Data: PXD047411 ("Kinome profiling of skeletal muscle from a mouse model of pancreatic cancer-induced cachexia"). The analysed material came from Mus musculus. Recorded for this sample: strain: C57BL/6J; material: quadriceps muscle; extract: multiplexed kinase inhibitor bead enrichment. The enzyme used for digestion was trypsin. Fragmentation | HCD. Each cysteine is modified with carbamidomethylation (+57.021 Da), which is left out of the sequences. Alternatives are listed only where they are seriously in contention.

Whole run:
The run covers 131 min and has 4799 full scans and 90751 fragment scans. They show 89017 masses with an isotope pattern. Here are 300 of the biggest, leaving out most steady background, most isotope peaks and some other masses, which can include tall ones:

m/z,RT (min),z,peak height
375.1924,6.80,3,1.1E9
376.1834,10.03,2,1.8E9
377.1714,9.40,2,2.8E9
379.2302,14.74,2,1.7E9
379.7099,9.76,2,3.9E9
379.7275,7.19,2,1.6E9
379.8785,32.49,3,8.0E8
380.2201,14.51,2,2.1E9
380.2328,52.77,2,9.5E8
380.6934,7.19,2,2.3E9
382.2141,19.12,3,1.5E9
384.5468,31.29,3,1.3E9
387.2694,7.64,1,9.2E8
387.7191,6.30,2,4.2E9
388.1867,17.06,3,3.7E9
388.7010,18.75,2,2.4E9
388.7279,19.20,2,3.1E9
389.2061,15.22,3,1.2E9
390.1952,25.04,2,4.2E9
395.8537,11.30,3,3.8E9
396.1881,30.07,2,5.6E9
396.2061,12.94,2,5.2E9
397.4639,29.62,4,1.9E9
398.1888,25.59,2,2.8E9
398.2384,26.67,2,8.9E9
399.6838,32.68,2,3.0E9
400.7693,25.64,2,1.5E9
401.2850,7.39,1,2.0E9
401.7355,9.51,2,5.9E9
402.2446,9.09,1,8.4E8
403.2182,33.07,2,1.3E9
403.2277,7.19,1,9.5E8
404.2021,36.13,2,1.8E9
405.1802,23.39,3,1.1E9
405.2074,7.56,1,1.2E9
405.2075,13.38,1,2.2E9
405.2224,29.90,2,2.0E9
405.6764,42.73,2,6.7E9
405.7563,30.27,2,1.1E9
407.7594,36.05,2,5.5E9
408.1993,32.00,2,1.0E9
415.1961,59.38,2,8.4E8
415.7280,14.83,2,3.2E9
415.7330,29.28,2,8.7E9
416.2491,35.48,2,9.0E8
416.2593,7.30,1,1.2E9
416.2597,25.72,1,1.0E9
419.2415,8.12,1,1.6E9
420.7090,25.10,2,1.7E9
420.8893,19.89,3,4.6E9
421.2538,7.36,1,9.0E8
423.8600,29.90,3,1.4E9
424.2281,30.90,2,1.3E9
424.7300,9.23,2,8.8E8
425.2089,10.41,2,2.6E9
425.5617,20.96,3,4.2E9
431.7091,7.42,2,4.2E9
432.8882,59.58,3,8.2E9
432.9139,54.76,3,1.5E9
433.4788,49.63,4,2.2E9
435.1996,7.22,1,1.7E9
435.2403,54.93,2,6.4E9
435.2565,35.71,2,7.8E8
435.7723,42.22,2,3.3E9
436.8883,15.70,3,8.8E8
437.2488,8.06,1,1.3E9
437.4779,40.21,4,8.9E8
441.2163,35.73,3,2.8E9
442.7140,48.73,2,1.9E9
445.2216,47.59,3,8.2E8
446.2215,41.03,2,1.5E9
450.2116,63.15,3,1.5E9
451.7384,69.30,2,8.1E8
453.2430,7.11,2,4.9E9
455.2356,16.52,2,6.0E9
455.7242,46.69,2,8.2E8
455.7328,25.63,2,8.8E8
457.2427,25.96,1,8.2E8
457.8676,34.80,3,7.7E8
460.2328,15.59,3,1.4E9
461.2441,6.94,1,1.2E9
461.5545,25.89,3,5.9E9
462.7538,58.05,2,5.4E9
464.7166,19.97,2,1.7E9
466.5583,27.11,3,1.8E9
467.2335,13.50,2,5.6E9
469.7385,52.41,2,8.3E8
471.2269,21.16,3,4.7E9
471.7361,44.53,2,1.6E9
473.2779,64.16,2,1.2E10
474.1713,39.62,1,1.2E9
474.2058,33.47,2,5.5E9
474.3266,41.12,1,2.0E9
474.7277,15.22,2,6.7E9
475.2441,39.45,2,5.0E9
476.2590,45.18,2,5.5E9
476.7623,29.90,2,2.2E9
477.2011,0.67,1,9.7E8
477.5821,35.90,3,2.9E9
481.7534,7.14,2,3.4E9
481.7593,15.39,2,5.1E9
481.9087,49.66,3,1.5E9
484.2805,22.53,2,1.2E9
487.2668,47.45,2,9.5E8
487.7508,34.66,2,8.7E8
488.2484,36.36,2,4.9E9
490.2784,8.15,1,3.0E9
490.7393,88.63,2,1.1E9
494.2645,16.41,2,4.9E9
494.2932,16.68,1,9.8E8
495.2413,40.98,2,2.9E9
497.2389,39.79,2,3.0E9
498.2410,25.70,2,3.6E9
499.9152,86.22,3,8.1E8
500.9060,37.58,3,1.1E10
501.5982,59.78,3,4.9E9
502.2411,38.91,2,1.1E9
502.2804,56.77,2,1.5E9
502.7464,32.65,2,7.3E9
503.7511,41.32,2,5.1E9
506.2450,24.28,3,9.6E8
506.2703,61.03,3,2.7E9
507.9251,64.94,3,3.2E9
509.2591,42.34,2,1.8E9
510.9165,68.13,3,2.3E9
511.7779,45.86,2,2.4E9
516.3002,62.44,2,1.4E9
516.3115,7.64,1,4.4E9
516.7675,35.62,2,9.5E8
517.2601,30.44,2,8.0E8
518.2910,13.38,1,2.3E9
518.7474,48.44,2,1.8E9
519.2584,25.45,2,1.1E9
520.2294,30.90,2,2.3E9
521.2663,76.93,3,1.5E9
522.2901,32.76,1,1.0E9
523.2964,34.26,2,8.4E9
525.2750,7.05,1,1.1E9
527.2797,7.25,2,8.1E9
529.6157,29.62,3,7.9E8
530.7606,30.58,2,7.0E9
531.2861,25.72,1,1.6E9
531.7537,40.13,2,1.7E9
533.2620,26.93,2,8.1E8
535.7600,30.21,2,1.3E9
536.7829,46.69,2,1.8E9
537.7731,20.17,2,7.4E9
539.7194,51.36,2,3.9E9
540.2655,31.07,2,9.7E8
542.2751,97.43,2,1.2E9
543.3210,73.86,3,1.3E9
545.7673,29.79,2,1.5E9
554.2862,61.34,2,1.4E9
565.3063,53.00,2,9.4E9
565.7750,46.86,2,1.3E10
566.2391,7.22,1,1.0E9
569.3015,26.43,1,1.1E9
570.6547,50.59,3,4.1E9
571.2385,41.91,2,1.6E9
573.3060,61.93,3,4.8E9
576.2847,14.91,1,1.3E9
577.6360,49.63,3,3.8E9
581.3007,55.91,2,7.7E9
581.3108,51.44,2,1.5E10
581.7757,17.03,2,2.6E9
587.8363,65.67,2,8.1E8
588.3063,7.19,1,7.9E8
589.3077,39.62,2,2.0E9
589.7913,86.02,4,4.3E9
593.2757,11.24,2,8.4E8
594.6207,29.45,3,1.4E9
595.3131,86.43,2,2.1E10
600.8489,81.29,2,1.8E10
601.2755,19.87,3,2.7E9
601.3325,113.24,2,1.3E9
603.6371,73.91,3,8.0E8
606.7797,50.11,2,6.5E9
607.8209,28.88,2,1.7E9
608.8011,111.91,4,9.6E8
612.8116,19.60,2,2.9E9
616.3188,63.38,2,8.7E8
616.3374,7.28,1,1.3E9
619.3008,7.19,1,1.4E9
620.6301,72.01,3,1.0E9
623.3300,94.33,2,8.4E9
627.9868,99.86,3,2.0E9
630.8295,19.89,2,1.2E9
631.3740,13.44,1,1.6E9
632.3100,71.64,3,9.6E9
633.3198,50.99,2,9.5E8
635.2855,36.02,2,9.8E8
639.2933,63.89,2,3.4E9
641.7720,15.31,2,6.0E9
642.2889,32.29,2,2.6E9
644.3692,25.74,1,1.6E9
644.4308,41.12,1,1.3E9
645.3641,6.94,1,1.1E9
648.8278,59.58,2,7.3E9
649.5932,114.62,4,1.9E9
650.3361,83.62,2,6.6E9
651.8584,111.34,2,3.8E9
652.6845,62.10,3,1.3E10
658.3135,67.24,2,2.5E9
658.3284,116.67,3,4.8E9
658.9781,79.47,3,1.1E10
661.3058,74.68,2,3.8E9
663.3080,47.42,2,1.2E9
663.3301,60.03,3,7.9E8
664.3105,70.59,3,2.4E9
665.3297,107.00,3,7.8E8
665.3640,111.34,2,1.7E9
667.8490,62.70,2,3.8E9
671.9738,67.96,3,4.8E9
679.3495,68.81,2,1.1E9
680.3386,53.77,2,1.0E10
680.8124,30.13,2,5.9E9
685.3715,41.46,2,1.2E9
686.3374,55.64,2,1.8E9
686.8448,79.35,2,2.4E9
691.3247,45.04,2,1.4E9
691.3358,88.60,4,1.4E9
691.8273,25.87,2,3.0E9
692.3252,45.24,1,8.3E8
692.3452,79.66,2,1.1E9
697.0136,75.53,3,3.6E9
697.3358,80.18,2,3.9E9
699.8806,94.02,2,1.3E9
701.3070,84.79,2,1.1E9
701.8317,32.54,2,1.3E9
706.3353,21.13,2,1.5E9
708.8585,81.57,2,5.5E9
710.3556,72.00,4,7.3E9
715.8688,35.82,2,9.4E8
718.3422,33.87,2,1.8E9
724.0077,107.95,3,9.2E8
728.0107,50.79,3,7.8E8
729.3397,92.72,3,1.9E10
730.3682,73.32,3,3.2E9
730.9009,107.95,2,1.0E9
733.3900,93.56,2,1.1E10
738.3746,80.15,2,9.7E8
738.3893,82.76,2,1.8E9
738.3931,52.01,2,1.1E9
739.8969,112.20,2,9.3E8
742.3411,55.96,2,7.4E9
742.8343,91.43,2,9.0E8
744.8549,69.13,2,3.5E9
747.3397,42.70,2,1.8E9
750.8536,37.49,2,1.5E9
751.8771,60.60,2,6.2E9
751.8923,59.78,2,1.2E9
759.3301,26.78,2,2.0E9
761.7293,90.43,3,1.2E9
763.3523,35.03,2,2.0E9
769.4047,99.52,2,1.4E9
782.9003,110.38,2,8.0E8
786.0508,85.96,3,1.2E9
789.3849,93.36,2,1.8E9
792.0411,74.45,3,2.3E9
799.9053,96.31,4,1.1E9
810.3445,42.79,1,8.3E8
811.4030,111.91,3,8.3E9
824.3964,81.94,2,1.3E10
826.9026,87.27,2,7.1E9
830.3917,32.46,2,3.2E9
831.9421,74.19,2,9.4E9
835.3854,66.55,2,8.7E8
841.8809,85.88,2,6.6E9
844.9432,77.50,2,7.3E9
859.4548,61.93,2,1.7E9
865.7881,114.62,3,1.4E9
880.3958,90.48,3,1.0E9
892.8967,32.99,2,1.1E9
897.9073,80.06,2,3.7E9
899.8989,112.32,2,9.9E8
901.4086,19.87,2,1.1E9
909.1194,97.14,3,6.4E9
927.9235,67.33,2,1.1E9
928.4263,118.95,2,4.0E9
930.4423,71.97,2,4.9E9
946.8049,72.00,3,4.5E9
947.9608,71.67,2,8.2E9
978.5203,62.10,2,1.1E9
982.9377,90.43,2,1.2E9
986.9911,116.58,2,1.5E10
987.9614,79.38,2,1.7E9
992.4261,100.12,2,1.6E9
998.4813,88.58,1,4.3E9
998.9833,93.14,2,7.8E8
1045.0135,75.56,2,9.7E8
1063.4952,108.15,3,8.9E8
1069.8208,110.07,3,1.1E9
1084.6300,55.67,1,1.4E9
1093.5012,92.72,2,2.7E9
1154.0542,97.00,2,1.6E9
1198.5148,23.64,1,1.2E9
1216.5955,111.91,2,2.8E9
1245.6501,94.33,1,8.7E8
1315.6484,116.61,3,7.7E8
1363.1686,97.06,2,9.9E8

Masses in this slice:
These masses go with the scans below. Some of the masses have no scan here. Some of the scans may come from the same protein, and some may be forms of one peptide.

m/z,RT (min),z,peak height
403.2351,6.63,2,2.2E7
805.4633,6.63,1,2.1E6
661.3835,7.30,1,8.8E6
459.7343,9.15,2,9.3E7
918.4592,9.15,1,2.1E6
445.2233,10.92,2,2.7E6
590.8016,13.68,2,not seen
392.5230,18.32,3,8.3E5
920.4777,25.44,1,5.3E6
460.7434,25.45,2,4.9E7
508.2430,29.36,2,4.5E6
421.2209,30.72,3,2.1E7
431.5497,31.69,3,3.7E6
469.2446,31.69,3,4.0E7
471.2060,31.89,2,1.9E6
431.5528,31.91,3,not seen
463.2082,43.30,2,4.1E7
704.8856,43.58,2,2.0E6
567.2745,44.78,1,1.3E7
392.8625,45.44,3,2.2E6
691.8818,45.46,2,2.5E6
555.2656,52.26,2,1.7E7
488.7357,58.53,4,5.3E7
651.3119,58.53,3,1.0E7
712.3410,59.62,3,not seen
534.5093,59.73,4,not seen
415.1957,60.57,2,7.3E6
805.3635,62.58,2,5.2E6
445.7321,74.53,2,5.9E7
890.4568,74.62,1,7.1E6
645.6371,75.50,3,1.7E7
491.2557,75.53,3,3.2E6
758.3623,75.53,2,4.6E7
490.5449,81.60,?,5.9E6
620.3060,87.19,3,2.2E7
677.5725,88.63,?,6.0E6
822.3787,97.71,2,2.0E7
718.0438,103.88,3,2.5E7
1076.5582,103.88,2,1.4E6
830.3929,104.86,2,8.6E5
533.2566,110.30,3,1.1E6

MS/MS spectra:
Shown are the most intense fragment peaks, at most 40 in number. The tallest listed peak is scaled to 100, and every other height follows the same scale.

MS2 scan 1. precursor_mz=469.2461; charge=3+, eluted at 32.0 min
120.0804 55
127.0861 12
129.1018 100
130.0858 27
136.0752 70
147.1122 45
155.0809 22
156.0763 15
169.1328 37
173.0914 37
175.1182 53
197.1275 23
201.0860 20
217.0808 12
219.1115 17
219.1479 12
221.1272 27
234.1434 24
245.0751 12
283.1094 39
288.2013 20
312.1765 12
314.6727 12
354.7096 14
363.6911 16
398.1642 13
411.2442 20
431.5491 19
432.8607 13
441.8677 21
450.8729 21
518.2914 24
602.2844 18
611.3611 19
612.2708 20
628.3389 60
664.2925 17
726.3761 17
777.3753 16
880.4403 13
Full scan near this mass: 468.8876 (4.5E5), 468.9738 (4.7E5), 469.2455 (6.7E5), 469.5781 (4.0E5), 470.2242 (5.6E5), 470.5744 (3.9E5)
Top hit: LPVDTPHFNHTK
Match probability: 60%
Other candidates: something else (40%)
Assigned peaks: 129.1018 -> y1-18, 120.0804 -> imm(F), 147.1122 -> y1, 130.0858 -> y1-17, 431.5491 -> y11^3, 880.4403 -> y7

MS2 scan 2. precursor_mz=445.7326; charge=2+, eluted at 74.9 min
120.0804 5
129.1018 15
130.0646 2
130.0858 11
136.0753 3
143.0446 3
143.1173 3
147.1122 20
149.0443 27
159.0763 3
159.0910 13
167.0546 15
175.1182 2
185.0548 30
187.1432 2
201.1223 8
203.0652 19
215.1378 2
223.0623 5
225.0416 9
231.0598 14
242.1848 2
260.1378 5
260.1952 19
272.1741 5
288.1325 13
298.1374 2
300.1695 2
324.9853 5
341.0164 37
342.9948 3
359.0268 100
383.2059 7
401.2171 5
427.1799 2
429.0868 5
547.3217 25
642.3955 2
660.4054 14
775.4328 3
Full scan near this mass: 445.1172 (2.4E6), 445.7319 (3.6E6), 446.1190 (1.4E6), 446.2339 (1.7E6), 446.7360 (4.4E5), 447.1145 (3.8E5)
Top hit: DDLTWLK
Match probability: 99%
Other candidates: -
Assigned peaks: 547.3217 -> y4, 147.1122 -> y1, 203.0652 -> a2, 260.1952 -> y2, 129.1018 -> y1-18, 231.0598 -> b2, 660.4054 -> y5, 159.0910 -> imm(W), 130.0858 -> y1-17, 383.2059 -> internal-LTW-18, 401.2171 -> internal-LTW, 775.4328 -> y6, 642.3955 -> y5-18, 427.1799 -> b4-18, 242.1848 -> y2-18

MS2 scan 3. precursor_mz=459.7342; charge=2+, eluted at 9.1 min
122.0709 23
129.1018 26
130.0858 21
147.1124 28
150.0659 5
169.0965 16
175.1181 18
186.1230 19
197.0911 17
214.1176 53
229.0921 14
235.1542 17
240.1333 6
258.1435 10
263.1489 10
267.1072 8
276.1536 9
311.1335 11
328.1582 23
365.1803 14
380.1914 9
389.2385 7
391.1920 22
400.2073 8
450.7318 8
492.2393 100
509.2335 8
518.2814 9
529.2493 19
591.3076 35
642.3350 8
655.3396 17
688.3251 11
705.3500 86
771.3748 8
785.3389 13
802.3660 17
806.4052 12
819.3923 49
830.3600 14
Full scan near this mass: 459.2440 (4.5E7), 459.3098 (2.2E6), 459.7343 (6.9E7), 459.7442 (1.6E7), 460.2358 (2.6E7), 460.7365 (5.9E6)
Top hit: VNNVTSER
Match probability: 99%
Other candidates: -
Assigned peaks: 492.2393 -> y4, 705.3500 -> y6, 214.1176 -> b2, 819.3923 -> y7, 591.3076 -> y5, 328.1582 -> b3, 391.1920 -> y3, 186.1230 -> a2, 175.1181 -> y1, 802.3660 -> y7-17, 197.0911 -> b2-17, 229.0921 -> internal-NN, 688.3251 -> y6-17, 311.1335 -> b3-17, 450.7318 -> precursor-18^2

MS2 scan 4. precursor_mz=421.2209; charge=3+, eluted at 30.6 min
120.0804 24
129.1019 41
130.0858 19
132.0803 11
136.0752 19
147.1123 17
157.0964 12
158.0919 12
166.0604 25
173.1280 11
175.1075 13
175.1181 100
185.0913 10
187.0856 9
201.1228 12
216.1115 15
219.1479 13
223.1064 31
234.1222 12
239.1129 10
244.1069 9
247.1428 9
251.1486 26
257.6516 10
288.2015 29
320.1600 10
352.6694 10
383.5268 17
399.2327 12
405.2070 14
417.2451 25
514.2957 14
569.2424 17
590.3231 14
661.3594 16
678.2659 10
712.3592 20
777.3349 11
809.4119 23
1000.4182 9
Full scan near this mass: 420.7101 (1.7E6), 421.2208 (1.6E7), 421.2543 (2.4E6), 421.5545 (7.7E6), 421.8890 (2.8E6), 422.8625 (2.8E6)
Top hit: IHTTPD(-18.01)TPEIR
Match probability: 55%
Other candidates: IHTTPDT(-18.01)PEIR (30%)
These differ only in where the modification sits.
Assigned peaks (first sequence): 175.1181 -> y1, 288.2015 -> y2, 251.1486 -> b2, 417.2451 -> y3, 809.4119 -> y7, 712.3592 -> y6, 383.5268 -> y10^3, 405.2070 -> y7^2, 514.2957 -> y4, 399.2327 -> y3-18, 158.0919 -> y1-17, 257.6516 -> y4^2

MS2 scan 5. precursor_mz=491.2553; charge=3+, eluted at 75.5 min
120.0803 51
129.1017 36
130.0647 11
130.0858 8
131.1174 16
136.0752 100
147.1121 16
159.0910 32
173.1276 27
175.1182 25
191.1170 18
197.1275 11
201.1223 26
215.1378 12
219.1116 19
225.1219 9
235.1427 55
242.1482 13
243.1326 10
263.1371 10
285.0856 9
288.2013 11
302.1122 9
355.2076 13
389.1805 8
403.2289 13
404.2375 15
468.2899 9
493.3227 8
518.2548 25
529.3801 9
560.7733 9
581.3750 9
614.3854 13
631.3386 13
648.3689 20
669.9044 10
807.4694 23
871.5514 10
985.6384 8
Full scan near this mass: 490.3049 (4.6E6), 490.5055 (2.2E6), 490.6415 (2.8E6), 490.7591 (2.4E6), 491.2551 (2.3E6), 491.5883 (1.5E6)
Top hit: YVWDTPEILHAK
Match probability: 99%
Other candidates: -
Assigned peaks: 136.0752 -> imm(Y), 235.1427 -> a2, 129.1017 -> y1-18, 159.0910 -> imm(W), 201.1223 -> y2-17, 807.4694 -> y7, 147.1121 -> y1, 404.2375 -> y7^2, 355.2076 -> y3, 215.1378 -> internal-EI-28, 263.1371 -> b2, 243.1326 -> internal-EI, 302.1122 -> internal-WD, 225.1219 -> internal-EI-18, 581.3750 -> y5, 468.2899 -> y4, 130.0858 -> y1-17

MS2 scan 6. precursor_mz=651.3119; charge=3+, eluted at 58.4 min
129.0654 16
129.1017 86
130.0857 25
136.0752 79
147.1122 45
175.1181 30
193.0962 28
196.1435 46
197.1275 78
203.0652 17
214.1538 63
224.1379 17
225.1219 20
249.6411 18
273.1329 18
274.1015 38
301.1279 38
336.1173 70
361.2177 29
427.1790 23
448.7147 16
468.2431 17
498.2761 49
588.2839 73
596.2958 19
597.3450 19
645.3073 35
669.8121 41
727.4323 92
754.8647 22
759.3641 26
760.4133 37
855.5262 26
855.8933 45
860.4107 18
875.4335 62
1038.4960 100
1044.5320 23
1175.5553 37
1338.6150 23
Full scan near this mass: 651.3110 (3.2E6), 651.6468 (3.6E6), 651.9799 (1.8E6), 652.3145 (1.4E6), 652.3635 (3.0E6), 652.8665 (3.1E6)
Top hit: QLSDAVYHYDYVHSVR
Match probability: 99%
Other candidates: -
Assigned peaks: 1038.4960 -> y8, 136.0752 -> imm(Y), 588.2839 -> y9^2, 214.1538 -> a2, 875.4335 -> y7, 498.2761 -> y4, 855.8933 -> y14^2, 669.8121 -> y10^2, 301.1279 -> internal-YH, 274.1015 -> internal-SDA, 760.4133 -> y6, 1175.5553 -> y9, 645.3073 -> precursor-18^3, 175.1181 -> y1, 361.2177 -> y3, 759.3641 -> b7-18, 427.1790 -> b4-17, 1338.6150 -> y10, 754.8647 -> y12^2, 225.1219 -> b2-17, 596.2958 -> b6-18, 597.3450 -> y5, 273.1329 -> internal-YH-28, 249.6411 -> y4^2, 203.0652 -> internal-SD, 224.1379 -> b2-18, 448.7147 -> b8-18^2

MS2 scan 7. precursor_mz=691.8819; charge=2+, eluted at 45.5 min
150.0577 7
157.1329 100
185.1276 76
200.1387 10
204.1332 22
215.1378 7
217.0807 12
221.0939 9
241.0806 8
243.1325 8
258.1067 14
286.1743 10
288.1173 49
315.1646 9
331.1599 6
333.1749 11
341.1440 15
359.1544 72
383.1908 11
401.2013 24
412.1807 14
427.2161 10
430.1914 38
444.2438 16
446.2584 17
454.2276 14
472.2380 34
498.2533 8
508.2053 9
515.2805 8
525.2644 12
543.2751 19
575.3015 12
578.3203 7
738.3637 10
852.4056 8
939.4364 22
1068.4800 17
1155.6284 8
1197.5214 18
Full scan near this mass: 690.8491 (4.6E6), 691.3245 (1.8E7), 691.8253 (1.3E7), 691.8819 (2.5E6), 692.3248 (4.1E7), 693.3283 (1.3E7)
Top hit: NLPTSTLSLTHAK
Match probability: 40%
Other candidates: something else (60%)
Assigned peaks: 200.1387 -> a2, 1155.6284 -> y11, 578.3203 -> y11^2

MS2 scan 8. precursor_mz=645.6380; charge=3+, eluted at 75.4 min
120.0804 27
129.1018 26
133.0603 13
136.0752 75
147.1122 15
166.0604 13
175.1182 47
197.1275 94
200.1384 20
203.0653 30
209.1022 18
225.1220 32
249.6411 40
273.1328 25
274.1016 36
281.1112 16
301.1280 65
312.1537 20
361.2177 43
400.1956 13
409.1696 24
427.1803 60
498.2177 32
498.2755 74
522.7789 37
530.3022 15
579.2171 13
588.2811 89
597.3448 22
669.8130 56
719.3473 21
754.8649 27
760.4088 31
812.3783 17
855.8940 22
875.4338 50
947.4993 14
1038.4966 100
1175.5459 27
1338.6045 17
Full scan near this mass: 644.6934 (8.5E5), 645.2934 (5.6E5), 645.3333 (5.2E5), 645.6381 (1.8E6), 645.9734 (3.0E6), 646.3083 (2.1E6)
Against scan 6, the neutral mass is about 17.02 Da lighter. Shared peaks include scan 6's y6, y7, y8, y9, y9^2, y10^2, y12^2 and y14^2.
Top hit: (-17.03)-QLSDAVYHYDYVHSVR
Match probability: 99%
Other candidates: -
Assigned peaks: 1038.4966 -> y8, 197.1275 -> a2, 588.2811 -> y9^2, 136.0752 -> imm(Y), 498.2755 -> y4, 301.1280 -> internal-YH, 427.1803 -> b4, 669.8130 -> y10^2, 875.4338 -> y7, 175.1182 -> y1, 361.2177 -> y3, 249.6411 -> y4^2, 274.1016 -> internal-SDA, 498.2177 -> b5, 225.1220 -> b2, 760.4088 -> y6, 203.0653 -> internal-SD, 1175.5459 -> y9, 754.8649 -> y12^2, 273.1328 -> internal-YH-28, 409.1696 -> b4-18, 855.8940 -> y14^2, 597.3448 -> y5, 719.3473 -> y11^2, 312.1537 -> b3, 812.3783 -> y13^2, 400.1956 -> internal-VYH, 579.2171 -> internal-YHYD

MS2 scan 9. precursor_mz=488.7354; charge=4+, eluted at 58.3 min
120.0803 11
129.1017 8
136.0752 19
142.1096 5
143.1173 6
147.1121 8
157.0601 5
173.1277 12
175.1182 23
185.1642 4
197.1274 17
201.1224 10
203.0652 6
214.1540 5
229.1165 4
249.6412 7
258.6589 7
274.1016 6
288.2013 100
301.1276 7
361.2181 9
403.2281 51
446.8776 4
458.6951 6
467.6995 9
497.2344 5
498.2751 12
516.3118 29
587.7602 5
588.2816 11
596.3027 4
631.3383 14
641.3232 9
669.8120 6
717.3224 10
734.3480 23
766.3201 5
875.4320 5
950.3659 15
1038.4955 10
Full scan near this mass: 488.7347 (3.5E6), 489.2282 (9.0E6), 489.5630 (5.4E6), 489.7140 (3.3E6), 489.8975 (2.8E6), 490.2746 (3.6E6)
Same neutral mass as scan 6, at another charge and at about the same time. Shared peaks include that scan's y1, y3, y4, y4^2, y7, y8, y9^2 and y10^2.
Top hit: QLSDAVYHYDYVHSVR
Match probability: 90%
Other candidates: -
Assigned peaks: 175.1182 -> y1, 136.0752 -> imm(Y), 498.2751 -> y4, 588.2816 -> y9^2, 1038.4955 -> y8, 361.2181 -> y3, 249.6412 -> y4^2, 669.8120 -> y10^2, 274.1016 -> internal-SDA, 875.4320 -> y7, 587.7602 -> b10-18^2, 214.1540 -> a2, 497.2344 -> b5-18, 446.8776 -> y10^3, 596.3027 -> b6-18

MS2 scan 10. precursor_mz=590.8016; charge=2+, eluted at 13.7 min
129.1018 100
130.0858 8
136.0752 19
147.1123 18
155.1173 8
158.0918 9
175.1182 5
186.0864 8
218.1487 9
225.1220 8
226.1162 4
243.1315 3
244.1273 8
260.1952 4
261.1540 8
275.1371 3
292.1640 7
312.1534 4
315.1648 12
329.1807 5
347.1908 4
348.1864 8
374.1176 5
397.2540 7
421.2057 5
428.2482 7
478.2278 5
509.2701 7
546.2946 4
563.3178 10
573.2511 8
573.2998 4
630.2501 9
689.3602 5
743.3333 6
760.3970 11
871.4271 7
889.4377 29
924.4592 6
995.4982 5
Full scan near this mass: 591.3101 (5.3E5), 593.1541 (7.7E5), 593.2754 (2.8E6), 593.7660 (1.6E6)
Top hit: YKEAYEHIK
Match probability: 99%
Other candidates: -
Assigned peaks: 129.1018 -> y1-18, 889.4377 -> y7, 136.0752 -> imm(Y), 147.1123 -> y1, 760.3970 -> y6, 130.0858 -> y1-17, 509.2701 -> y8^2, 871.4271 -> y7-18, 292.1640 -> b2, 397.2540 -> y3, 329.1807 -> internal-KEA, 689.3602 -> y5, 421.2057 -> b3, 260.1952 -> y2, 275.1371 -> b2-17

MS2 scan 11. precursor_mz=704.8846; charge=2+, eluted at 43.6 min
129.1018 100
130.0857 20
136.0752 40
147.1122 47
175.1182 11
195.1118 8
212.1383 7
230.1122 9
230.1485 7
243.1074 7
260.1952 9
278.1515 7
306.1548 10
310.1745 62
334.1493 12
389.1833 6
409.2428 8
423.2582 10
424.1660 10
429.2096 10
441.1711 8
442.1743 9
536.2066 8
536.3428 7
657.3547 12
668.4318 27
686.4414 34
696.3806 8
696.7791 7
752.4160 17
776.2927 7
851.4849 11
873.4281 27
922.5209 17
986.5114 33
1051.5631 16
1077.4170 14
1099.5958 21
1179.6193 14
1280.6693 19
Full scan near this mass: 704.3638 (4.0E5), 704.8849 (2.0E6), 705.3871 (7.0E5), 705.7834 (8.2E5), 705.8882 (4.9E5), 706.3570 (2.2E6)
Top hit: KTQEAVSELIYK
Match probability: 99%
Other candidates: -
Assigned peaks: 129.1018 -> y1-18, 310.1745 -> y2, 147.1122 -> y1, 136.0752 -> imm(Y), 986.5114 -> b9, 873.4281 -> b8, 1099.5958 -> b10, 130.0857 -> y1-17, 1280.6693 -> y11, 922.5209 -> y8, 752.4160 -> y6, 1051.5631 -> y9, 1179.6193 -> y10, 657.3547 -> b6, 851.4849 -> y7, 423.2582 -> y3, 230.1122 -> internal-TQ, 230.1485 -> b2, 212.1383 -> b2-18, 536.3428 -> y4

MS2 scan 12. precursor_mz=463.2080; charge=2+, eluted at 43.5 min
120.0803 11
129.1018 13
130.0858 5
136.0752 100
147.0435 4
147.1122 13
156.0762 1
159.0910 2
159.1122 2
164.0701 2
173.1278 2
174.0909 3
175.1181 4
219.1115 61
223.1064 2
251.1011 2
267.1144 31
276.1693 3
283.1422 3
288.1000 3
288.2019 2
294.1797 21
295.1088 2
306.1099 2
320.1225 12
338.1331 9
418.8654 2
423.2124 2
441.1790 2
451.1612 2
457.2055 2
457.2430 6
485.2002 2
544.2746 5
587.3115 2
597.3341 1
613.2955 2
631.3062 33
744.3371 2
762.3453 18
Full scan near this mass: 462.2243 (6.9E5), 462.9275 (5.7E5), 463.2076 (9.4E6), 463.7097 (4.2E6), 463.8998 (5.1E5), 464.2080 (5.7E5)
Top hit: YMSSYFK
Match probability: 99%
Other candidates: -
Assigned peaks: 136.0752 -> imm(Y), 631.3062 -> y5, 267.1144 -> a2, 294.1797 -> y2, 762.3453 -> y6, 129.1018 -> y1-18, 147.1122 -> y1, 320.1225 -> internal-SSY-18, 120.0803 -> imm(F), 338.1331 -> internal-SSY, 457.2430 -> y3, 130.0858 -> y1-17, 544.2746 -> y4, 288.1000 -> internal-MSS-18, 276.1693 -> y2-18, 613.2955 -> y5-18, 744.3371 -> y6-18, 295.1088 -> b2, 451.1612 -> b4-18, 223.1064 -> internal-SY-28, 306.1099 -> internal-MSS, 485.2002 -> internal-SSYF, 251.1011 -> internal-SY

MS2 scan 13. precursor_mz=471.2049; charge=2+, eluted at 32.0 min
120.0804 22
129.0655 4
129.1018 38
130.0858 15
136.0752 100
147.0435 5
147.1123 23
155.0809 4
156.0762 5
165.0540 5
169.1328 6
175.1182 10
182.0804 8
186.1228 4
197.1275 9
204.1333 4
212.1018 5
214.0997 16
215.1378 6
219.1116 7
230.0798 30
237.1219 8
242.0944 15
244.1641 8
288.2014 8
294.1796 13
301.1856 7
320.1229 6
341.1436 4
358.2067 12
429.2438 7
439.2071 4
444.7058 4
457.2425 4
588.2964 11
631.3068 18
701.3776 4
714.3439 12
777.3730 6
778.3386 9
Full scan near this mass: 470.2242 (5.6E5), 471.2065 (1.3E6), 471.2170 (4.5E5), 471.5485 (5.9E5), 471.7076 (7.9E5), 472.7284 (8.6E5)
Compared with scan 12, this peptide measures about 15.99 Da heavier. Recurring here: that scan's y1, y2, y3 and y5. Shifted by that mass: that scan's y6 to 778.3386.
Top hit: YM(+15.99)SSYFK
Match probability: 99%
Other candidates: -
Assigned peaks: 136.0752 -> imm(Y), 129.1018 -> y1-18, 147.1123 -> y1, 120.0804 -> imm(F), 631.3068 -> y5, 130.0858 -> y1-17, 294.1796 -> y2, 714.3439 -> y6-64, 778.3386 -> y6, 439.2071 -> precursor-64^2, 457.2425 -> y3

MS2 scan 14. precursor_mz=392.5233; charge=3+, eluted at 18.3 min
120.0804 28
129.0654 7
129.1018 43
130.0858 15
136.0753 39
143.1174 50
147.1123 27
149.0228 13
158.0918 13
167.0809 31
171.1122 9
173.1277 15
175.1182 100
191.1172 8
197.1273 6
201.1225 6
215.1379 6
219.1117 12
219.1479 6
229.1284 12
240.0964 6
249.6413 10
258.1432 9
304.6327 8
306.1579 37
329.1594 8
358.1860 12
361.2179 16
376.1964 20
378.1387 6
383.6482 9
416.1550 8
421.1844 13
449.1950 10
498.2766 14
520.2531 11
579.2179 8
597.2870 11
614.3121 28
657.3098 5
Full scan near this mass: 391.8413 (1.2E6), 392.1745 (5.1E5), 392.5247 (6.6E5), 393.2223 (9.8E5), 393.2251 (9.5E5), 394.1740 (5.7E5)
Compared with scan 9, the neutral mass is about 776.36 Da lighter. Shared peaks include that scan's y1, y3, y4 and y4^2.
Top hit: HYDYVHSVR
Match probability: 98%
Other candidates: -
Assigned peaks: 175.1182 -> y1, 136.0753 -> imm(Y), 361.2179 -> y3, 498.2766 -> y4, 158.0918 -> y1-17, 249.6413 -> y4^2, 579.2179 -> b4, 416.1550 -> b3

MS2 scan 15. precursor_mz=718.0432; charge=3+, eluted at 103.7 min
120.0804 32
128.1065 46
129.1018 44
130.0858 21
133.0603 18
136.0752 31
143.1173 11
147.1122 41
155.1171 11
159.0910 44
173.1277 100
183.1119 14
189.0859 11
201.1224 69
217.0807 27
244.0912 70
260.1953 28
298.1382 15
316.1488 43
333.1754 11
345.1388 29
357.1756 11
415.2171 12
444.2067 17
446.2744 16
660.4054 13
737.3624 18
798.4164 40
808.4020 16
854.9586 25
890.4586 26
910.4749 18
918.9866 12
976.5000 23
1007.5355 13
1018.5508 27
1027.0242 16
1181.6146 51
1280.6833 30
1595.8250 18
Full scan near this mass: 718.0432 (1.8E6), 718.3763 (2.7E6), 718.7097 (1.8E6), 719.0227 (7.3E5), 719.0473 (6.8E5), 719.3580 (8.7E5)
Relative to scan 2, this peptide measures about 1261.66 Da heavier. Recurring here: that scan's y1, y2 and y5.
Top hit: VTDQISDIVYKDDLTWLK
Match probability: 99%
Other candidates: -
Assigned peaks: 173.1277 -> a2, 244.0912 -> internal-DQ, 201.1224 -> b2, 1181.6146 -> y9, 129.1018 -> y1-18, 159.0910 -> imm(W), 316.1488 -> b3, 147.1122 -> y1, 798.4164 -> y13^2, 136.0752 -> imm(Y), 1280.6833 -> y10, 345.1388 -> internal-TDQ, 260.1953 -> y2, 217.0807 -> internal-TD, 1018.5508 -> y8, 890.4586 -> y7, 854.9586 -> y14^2, 976.5000 -> y16^2, 130.0858 -> y1-17, 1595.8250 -> y13, 910.4749 -> y15-17^2, 444.2067 -> b4, 446.2744 -> y3, 1027.0242 -> y17^2, 298.1382 -> b3-18, 183.1119 -> b2-18, 660.4054 -> y5, 415.2171 -> internal-SDIV, 918.9866 -> y15^2, 189.0859 -> internal-TD-28, 357.1756 -> internal-DQI

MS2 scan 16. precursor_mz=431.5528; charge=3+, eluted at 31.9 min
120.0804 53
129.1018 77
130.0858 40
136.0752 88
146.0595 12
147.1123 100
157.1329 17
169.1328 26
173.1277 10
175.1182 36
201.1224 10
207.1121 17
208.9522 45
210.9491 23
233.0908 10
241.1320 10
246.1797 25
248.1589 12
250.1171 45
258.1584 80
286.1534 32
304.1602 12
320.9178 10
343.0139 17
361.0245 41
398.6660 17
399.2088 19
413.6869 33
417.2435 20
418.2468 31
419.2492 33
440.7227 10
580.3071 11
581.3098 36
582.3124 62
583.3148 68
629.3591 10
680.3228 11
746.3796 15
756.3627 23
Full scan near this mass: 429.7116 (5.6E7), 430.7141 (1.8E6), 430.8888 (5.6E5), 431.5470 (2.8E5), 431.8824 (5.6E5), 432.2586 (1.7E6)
Top hit: PVDTPHFNHTK
Match probability: 20%
Other candidates: VDQETLTEMVK (5%); something else (75%)
The fragments do not clearly separate these candidates.
Assigned peaks (first sequence): 147.1123 -> y1, 129.1018 -> y1-18, 120.0804 -> imm(F), 130.0858 -> y1-17, 169.1328 -> a2, 248.1589 -> y2, 241.1320 -> y4-18^2, 440.7227 -> y7^2

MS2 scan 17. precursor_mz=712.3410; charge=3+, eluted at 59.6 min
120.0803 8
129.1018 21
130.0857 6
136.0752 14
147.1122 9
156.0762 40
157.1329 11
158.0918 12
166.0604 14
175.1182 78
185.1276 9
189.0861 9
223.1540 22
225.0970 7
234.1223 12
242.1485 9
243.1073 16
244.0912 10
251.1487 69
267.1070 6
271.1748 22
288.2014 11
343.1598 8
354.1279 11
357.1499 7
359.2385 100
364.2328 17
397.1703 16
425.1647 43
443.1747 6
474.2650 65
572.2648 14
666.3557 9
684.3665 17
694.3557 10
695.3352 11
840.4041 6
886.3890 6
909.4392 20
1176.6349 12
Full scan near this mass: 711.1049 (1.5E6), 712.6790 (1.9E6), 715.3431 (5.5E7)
Top hit: LHLHEWICHPDLQVNSH
Match probability: 90%
Other candidates: -
Assigned peaks: 251.1487 -> b2, 156.0762 -> y1, 223.1540 -> a2, 909.4392 -> y8, 364.2328 -> b3, 243.1073 -> y2, 225.0970 -> y2-18, 357.1499 -> y3, 840.4041 -> b13^2, 886.3890 -> y14^2

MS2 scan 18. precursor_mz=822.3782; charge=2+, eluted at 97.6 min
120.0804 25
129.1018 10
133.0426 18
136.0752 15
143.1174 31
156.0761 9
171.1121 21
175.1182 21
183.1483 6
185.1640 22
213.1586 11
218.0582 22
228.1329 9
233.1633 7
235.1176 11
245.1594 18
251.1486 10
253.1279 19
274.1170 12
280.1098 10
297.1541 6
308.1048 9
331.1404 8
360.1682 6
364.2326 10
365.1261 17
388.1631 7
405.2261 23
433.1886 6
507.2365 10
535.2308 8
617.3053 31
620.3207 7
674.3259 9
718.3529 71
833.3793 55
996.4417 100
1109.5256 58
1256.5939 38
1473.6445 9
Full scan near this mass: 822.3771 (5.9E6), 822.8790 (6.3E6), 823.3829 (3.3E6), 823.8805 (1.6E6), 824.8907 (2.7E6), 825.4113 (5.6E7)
Top hit: GLGCFLYDTPDMVR
Match probability: 99%
Other candidates: -
Assigned peaks: 996.4417 -> y8, 718.3529 -> y6, 1109.5256 -> y9, 833.3793 -> y7, 1256.5939 -> y10, 143.1174 -> a2, 617.3053 -> y5, 120.0804 -> imm(F), 405.2261 -> y3, 218.0582 -> internal-GC, 171.1121 -> b2, 175.1182 -> y1, 133.0426 -> imm(C(cam)), 365.1261 -> internal-GCF, 136.0752 -> imm(Y), 280.1098 -> internal-CF-28, 507.2365 -> a5, 1473.6445 -> y12, 308.1048 -> internal-CF, 228.1329 -> b3, 535.2308 -> b5, 331.1404 -> internal-LGC, 388.1631 -> b4, 360.1682 -> a4

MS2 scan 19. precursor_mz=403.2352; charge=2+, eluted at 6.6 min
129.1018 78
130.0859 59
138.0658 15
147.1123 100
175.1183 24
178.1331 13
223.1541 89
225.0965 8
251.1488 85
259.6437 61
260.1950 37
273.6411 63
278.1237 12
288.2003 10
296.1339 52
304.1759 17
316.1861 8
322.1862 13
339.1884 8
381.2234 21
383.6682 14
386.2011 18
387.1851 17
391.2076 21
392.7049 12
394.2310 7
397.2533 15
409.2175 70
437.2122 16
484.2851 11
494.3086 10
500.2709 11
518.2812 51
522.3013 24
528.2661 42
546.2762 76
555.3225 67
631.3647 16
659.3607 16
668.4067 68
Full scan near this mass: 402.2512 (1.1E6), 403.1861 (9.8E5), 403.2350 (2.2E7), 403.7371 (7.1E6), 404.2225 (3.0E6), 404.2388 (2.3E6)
Top hit: HLASHIK
Match probability: 99%
Other candidates: -
Assigned peaks: 147.1123 -> y1, 223.1541 -> a2, 251.1488 -> b2, 129.1018 -> y1-18, 546.2762 -> b5, 409.2175 -> b4, 668.4067 -> y6, 555.3225 -> y5, 273.6411 -> b5^2, 130.0859 -> y1-17, 296.1339 -> internal-ASH, 518.2812 -> a5, 528.2661 -> b5-18, 260.1950 -> y2, 391.2076 -> b4-18, 381.2234 -> a4, 304.1759 -> b3-18, 659.3607 -> b6, 631.3647 -> a6, 397.2533 -> y3, 322.1862 -> b3, 278.1237 -> internal-ASH-18, 484.2851 -> y4, 225.0965 -> internal-SH, 394.2310 -> precursor-18^2

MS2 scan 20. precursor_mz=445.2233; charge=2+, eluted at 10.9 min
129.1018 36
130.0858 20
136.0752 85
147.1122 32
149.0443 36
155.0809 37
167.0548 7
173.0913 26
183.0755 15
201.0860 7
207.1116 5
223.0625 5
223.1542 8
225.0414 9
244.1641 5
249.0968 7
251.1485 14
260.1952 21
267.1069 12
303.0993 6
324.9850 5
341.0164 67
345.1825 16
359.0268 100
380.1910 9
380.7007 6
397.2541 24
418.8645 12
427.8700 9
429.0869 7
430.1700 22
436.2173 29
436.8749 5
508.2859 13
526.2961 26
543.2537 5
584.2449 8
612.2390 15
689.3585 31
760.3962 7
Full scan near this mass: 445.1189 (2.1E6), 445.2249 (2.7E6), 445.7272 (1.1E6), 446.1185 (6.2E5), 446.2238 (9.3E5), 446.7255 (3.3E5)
Compared with scan 10, the neutral mass is about 291.16 Da lighter. The peaks in common include that scan's y1, y2, y3, y5 and y6.
Top hit: EAYEHIK
Match probability: 99%
Other candidates: -
Assigned peaks: 136.0752 -> imm(Y), 129.1018 -> y1-18, 147.1122 -> y1, 689.3585 -> y5, 436.2173 -> precursor-18^2, 526.2961 -> y4, 173.0913 -> a2, 397.2541 -> y3, 430.1700 -> internal-YEH, 260.1952 -> y2, 130.0858 -> y1-17, 345.1825 -> y5^2, 183.0755 -> b2-18, 612.2390 -> b5-18, 251.1485 -> internal-HI, 508.2859 -> y4-18, 267.1069 -> internal-EH, 380.1910 -> internal-EHI, 223.1542 -> internal-HI-28, 201.0860 -> b2, 760.3962 -> y6, 249.0968 -> internal-EH-18, 380.7007 -> y6^2, 543.2537 -> internal-YEHI

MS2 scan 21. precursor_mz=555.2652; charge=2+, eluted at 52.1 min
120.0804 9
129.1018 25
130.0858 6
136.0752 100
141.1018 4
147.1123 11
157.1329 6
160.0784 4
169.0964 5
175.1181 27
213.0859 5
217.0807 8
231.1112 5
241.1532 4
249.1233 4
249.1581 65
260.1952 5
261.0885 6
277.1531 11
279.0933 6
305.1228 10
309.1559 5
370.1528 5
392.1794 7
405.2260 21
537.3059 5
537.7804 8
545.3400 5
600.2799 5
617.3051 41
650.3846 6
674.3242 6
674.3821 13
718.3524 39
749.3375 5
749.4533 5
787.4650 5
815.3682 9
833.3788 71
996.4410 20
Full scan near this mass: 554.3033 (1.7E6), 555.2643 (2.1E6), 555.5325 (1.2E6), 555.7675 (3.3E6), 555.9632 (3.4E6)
Compared with scan 18, the neutral mass is about 534.23 Da lighter. Recurring here: scan 18's y1, y3, y5, y6, y7 and y8.
Top hit: LYDTPDMVR
Match probability: 99%
Other candidates: -
Assigned peaks: 136.0752 -> imm(Y), 833.3788 -> y7, 249.1581 -> a2, 617.3051 -> y5, 718.3524 -> y6, 175.1181 -> y1, 405.2260 -> y3, 996.4410 -> y8, 277.1531 -> b2, 815.3682 -> y7-18, 217.0807 -> internal-DT, 392.1794 -> b3, 600.2799 -> y5-17, 213.0859 -> internal-PD, 309.1559 -> y5^2

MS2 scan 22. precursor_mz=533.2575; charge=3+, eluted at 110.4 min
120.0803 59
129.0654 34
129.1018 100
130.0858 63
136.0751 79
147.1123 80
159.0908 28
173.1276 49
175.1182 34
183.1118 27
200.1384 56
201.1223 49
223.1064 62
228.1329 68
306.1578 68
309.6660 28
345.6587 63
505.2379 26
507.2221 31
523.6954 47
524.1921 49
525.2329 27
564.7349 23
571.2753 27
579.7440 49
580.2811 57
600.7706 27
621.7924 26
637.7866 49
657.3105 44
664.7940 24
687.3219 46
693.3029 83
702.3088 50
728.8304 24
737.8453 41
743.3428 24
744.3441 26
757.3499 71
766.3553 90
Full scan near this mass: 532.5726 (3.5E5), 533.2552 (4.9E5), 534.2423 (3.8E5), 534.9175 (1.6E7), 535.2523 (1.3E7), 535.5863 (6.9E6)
Top hit: INIVPDMVEMVTAK + a calcium ion in place of two protons (+37.947 Da) (site open)
Match probability: 40%
Other candidates: something else (60%)
Assigned peaks: 129.1018 -> y1-18, 147.1123 -> y1, 228.1329 -> b2, 130.0858 -> y1-17, 200.1384 -> a2, 201.1223 -> y2-17, 579.7440 -> y10^2

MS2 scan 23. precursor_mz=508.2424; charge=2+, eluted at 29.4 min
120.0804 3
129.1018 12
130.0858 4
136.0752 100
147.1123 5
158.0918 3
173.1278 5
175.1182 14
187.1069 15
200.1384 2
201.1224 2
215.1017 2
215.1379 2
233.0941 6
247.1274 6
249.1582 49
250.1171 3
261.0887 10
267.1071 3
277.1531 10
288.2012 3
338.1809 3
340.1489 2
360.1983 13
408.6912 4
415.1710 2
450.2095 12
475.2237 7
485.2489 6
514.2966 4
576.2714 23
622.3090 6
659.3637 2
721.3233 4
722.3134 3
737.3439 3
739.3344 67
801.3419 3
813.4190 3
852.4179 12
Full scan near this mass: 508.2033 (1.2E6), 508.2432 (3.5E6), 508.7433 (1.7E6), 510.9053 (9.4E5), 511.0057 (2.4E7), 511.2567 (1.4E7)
Top hit: YLYTDNAR
Match probability: 99%
Other candidates: -
Assigned peaks: 136.0752 -> imm(Y), 739.3344 -> y6, 249.1582 -> a2, 576.2714 -> y5, 175.1182 -> y1, 360.1983 -> y3, 852.4179 -> y7, 277.1531 -> b2, 475.2237 -> y4, 721.3233 -> y6-18, 158.0918 -> y1-17, 722.3134 -> y6-17

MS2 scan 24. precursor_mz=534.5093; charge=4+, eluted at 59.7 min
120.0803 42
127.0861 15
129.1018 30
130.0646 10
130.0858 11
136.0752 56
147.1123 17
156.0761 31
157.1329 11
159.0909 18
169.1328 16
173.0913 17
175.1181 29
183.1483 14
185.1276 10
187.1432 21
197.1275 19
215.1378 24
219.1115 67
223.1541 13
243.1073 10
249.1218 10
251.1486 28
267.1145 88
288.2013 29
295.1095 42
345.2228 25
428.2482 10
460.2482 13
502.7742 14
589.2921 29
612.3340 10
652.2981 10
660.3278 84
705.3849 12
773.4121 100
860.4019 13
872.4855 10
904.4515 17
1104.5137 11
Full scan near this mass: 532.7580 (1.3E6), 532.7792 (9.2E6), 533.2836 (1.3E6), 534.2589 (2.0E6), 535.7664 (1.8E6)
Top hit: unknown

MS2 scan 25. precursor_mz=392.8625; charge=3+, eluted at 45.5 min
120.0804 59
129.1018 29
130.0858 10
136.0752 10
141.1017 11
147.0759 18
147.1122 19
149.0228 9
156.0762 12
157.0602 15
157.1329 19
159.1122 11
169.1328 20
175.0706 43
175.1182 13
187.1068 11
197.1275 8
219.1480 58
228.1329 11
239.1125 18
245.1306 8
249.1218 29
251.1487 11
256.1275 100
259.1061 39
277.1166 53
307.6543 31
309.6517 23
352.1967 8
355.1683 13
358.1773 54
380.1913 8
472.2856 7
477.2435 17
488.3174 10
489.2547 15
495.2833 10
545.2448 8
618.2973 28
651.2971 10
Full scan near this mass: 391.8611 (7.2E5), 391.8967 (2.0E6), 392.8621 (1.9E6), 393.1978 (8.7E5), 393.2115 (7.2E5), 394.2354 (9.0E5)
Top hit: LPVDTPHFNH
Match probability: 30%
Other candidates: something else (70%)
Assigned peaks: 120.0804 -> imm(F), 355.1683 -> y9^3, 156.0762 -> y1, 651.2971 -> y5

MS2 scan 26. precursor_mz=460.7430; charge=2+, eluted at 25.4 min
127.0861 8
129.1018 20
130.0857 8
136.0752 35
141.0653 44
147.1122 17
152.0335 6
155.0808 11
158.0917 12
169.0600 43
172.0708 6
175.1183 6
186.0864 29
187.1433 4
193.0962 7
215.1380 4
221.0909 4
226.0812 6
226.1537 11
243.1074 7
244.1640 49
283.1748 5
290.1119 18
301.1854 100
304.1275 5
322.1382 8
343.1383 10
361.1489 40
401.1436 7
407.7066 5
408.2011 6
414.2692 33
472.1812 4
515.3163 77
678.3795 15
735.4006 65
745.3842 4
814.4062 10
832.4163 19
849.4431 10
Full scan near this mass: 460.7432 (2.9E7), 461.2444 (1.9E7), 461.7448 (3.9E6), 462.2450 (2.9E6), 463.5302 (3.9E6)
Top hit: ANGYTLGPK
Match probability: 99%
Other candidates: -
Assigned peaks: 301.1854 -> y3, 515.3163 -> y5, 735.4006 -> y7, 244.1640 -> y2, 169.0600 -> b2-17, 136.0752 -> imm(Y), 414.2692 -> y4, 186.0864 -> b2, 129.1018 -> y1-18, 832.4163 -> y8-17, 147.1122 -> y1, 678.3795 -> y6, 158.0917 -> a2, 155.0808 -> internal-GP, 226.1537 -> y2-18, 849.4431 -> y8, 322.1382 -> internal-GYT, 127.0861 -> internal-GP-28, 130.0857 -> y1-17, 193.0962 -> internal-GY-28, 243.1074 -> b3, 172.0708 -> internal-NG, 226.0812 -> b3-17, 283.1748 -> y3-18, 304.1275 -> internal-GYT-18, 215.1380 -> internal-TL, 187.1433 -> internal-TL-28, 221.0909 -> internal-GY

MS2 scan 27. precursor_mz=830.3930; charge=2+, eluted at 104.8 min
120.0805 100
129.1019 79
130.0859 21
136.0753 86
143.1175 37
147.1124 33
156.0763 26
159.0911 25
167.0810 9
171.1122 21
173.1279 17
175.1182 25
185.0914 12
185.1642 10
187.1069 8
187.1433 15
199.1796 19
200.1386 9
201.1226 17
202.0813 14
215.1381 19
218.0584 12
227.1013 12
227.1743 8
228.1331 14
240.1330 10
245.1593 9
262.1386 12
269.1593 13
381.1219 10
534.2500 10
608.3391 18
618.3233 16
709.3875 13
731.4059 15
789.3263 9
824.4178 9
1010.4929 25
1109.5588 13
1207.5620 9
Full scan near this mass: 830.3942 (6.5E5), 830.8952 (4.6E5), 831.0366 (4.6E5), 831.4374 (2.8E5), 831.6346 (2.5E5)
Top hit: GIGCYVWDTPEILH
Match probability: 99%
Other candidates: -
Assigned peaks: 136.0753 -> imm(Y), 143.1175 -> a2, 156.0763 -> y1, 1010.4929 -> y8, 159.0911 -> imm(W), 171.1122 -> b2, 608.3391 -> y5, 228.1331 -> b3, 1109.5588 -> y9, 709.3875 -> y6, 269.1593 -> y2, 381.1219 -> internal-GCY, 200.1386 -> a3, 824.4178 -> y7

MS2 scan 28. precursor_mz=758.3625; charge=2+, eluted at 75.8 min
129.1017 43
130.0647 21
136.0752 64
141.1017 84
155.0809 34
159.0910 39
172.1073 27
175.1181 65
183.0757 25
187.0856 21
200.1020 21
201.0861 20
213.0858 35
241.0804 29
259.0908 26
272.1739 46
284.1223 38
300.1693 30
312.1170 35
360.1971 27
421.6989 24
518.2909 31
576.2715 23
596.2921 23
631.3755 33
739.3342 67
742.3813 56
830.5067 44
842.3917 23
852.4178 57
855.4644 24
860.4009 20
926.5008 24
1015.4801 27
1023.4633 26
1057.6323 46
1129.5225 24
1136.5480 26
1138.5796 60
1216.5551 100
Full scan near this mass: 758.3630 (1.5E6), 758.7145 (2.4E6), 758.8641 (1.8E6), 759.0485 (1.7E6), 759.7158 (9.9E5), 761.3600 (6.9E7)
Against scan 23, this peptide measures about 500.24 Da heavier. The peaks in common include that scan's y1, y3, y5, y6 and y7.
Top hit: LWSNYLYTDNAR
Match probability: 99%
Other candidates: -
Assigned peaks: 1216.5551 -> y10, 739.3342 -> y6, 175.1181 -> y1, 136.0752 -> imm(Y), 852.4178 -> y7, 272.1739 -> a2, 159.0910 -> imm(W), 300.1693 -> b2, 360.1971 -> y3, 1015.4801 -> y8, 1129.5225 -> y9, 576.2715 -> y5

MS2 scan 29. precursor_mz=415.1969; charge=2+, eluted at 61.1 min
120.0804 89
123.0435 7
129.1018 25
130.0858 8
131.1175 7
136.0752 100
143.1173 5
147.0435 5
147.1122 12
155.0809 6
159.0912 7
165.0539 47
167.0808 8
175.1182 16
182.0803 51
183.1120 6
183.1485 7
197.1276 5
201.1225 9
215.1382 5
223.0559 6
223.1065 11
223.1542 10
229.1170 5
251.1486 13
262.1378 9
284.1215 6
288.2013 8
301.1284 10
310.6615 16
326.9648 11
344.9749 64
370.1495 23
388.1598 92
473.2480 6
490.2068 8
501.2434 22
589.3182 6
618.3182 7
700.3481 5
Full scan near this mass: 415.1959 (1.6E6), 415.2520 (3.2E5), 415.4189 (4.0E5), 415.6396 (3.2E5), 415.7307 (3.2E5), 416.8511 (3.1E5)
Top hit: none found

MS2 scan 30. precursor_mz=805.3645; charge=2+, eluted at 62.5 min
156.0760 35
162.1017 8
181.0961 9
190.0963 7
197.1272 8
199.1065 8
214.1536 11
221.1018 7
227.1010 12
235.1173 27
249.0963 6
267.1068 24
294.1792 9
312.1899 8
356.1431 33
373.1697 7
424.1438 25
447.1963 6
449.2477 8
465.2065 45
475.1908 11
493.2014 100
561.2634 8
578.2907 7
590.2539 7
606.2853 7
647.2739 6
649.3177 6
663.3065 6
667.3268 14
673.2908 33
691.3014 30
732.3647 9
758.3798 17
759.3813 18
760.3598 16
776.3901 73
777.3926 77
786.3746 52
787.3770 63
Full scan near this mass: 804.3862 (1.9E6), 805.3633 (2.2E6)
Top hit: none found

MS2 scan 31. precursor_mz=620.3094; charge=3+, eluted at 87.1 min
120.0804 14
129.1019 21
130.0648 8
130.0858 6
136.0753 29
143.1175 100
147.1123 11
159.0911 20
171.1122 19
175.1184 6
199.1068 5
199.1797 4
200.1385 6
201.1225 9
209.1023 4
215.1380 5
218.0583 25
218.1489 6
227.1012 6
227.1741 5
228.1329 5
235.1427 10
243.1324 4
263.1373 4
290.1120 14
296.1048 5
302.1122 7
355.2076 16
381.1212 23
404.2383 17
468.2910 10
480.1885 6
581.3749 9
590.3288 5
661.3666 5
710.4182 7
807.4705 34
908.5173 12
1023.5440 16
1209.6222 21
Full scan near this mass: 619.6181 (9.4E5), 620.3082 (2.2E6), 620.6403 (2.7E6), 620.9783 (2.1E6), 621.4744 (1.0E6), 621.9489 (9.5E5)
Against scan 27, this peptide measures about 199.13 Da heavier. Recurring here: scan 27's b2 and b3. Moved by the same mass: that scan's y1 to 355.2076 (y3 here), y2 to 468.2910 (y4 here), y5 to 807.4705 (y7 here), y6 to 908.5173 (y8 here), y7 to 1023.5440 (y9 here).
Top hit: GIGCYVWDTPEILHAK
Match probability: 99%
Other candidates: -
Assigned peaks: 143.1175 -> a2, 807.4705 -> y7, 136.0753 -> imm(Y), 218.0583 -> internal-GC, 381.1212 -> internal-GCY, 129.1019 -> y1-18, 1209.6222 -> y10, 159.0911 -> imm(W), 171.1122 -> b2, 404.2383 -> y7^2, 1023.5440 -> y9, 355.2076 -> y3, 908.5173 -> y8, 147.1123 -> y1, 235.1427 -> internal-YV-28, 468.2910 -> y4, 581.3749 -> y5, 201.1225 -> y2-17, 710.4182 -> y6, 302.1122 -> internal-WD, 218.1489 -> y2, 480.1885 -> internal-GCYV, 130.0858 -> y1-17, 227.1012 -> internal-PE, 200.1385 -> a3, 215.1380 -> internal-EI-28, 227.1741 -> internal-IL, 590.3288 -> internal-PEILH, 228.1329 -> b3, 199.1068 -> internal-TP, 661.3666 -> internal-PEILHA, 209.1023 -> internal-HA, 263.1373 -> internal-YV, 243.1324 -> internal-EI, 199.1797 -> internal-IL-28

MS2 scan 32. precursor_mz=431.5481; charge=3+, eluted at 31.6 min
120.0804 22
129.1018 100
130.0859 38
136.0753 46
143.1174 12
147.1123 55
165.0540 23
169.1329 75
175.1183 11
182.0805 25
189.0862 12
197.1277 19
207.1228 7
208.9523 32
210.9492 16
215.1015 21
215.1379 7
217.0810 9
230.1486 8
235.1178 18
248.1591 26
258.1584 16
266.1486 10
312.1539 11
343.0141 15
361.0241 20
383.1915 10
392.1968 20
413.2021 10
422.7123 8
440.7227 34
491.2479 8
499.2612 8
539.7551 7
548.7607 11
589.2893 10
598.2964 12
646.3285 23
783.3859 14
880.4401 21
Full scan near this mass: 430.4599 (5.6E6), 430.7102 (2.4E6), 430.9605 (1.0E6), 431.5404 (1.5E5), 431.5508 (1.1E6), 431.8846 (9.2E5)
Top hit: PVDTPHFNHTK
Match probability: 99%
Other candidates: -
Assigned peaks: 129.1018 -> y1-18, 169.1329 -> a2, 147.1123 -> y1, 130.0859 -> y1-17, 440.7227 -> y7^2, 248.1591 -> y2, 646.3285 -> y5, 120.0804 -> imm(F), 215.1015 -> internal-VD, 880.4401 -> y7, 392.1968 -> y6^2, 197.1277 -> b2, 235.1178 -> internal-PH, 783.3859 -> y6, 189.0862 -> internal-DT-28, 598.2964 -> y10^2, 548.7607 -> y9^2, 312.1539 -> b3, 413.2021 -> b4, 383.1915 -> y6-18^2, 589.2893 -> y10-18^2, 217.0810 -> internal-DT, 499.2612 -> y4, 230.1486 -> y2-18, 491.2479 -> y8^2, 539.7551 -> y9-18^2, 207.1228 -> internal-PH-28

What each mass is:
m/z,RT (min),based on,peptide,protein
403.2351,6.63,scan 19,HLASHIK,Neb
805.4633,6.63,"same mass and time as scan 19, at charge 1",HLASHIK,Neb
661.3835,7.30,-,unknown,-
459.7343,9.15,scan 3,VNNVTSER,Neb
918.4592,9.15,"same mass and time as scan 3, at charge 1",VNNVTSER,Neb
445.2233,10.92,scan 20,EAYEHIK,Neb
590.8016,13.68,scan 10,YKEAYEHIK,Neb
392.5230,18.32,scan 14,HYDYVHSVR,Neb
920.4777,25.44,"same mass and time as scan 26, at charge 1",ANGYTLGPK,Neb
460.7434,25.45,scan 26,ANGYTLGPK,Neb
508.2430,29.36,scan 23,YLYTDNAR,Neb
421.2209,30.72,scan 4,IHTTPD(-18.01)TPEIR (site uncertain),Neb
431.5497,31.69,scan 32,PVDTPHFNHTK,Neb
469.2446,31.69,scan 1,LPVDTPHFNHTK (uncertain),"Neb, if the peptide is right"
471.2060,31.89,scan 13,YM(+15.99)SSYFK,Neb
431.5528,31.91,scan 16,PVDTPHFNHTK (only a guess),"Neb, if the peptide is right"
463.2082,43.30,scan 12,YMSSYFK,Neb
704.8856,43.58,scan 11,KTQEAVSELIYK,Neb
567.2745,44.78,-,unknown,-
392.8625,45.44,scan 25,LPVDTPHFNH (only a guess),"Neb, if the peptide is right"
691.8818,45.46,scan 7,NLPTSTLSLTHAK (only a guess),"Neb, if the peptide is right"
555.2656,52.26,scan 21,LYDTPDMVR,Neb
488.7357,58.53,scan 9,QLSDAVYHYDYVHSVR,Neb
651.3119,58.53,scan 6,QLSDAVYHYDYVHSVR,Neb
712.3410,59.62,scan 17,LHLHEWICHPDLQVNSH,Neb
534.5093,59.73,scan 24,unknown,-
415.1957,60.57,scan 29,unknown,-
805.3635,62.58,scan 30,unknown,-
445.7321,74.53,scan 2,DDLTWLK,Neb
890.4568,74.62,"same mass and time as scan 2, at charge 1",DDLTWLK,Neb
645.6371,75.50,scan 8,(-17.03)-QLSDAVYHYDYVHSVR,Neb
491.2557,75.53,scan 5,YVWDTPEILHAK,Neb
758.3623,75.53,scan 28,LWSNYLYTDNAR,Neb
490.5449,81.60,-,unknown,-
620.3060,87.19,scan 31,GIGCYVWDTPEILHAK,Neb
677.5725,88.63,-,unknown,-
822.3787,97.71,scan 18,GLGCFLYDTPDMVR,Neb
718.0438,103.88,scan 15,VTDQISDIVYKDDLTWLK,Neb
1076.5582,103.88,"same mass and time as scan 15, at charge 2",VTDQISDIVYKDDLTWLK,Neb
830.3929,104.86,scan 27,GIGCYVWDTPEILH,Neb
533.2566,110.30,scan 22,"INIVPDMVEMVTAK plus a calcium ion in place of two protons (+37.947 Da), site not determined (only a guess)","Neb, if the peptide is right"

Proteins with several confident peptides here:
- Scans 2, 3, 4, 5, 6, 8, 9, 10, 11, 12, 13, 14, 15, 17, 18, 19, 20, 21, 23, 26, 27, 28, 31 and 32: 21 peptides of Nebulin (Neb, A0A571BF58). These scans cover residues 5457-5463, 5539-5555, 5559-5592, 5632-5647, 5688-5698, 5702-5726, 5736-5743, 5756-5766, 5770-5781, 5824-5837 and 5844-5855 of its 7523 residues. Scans 1, 7, 16, 22 and 25 may belong here too.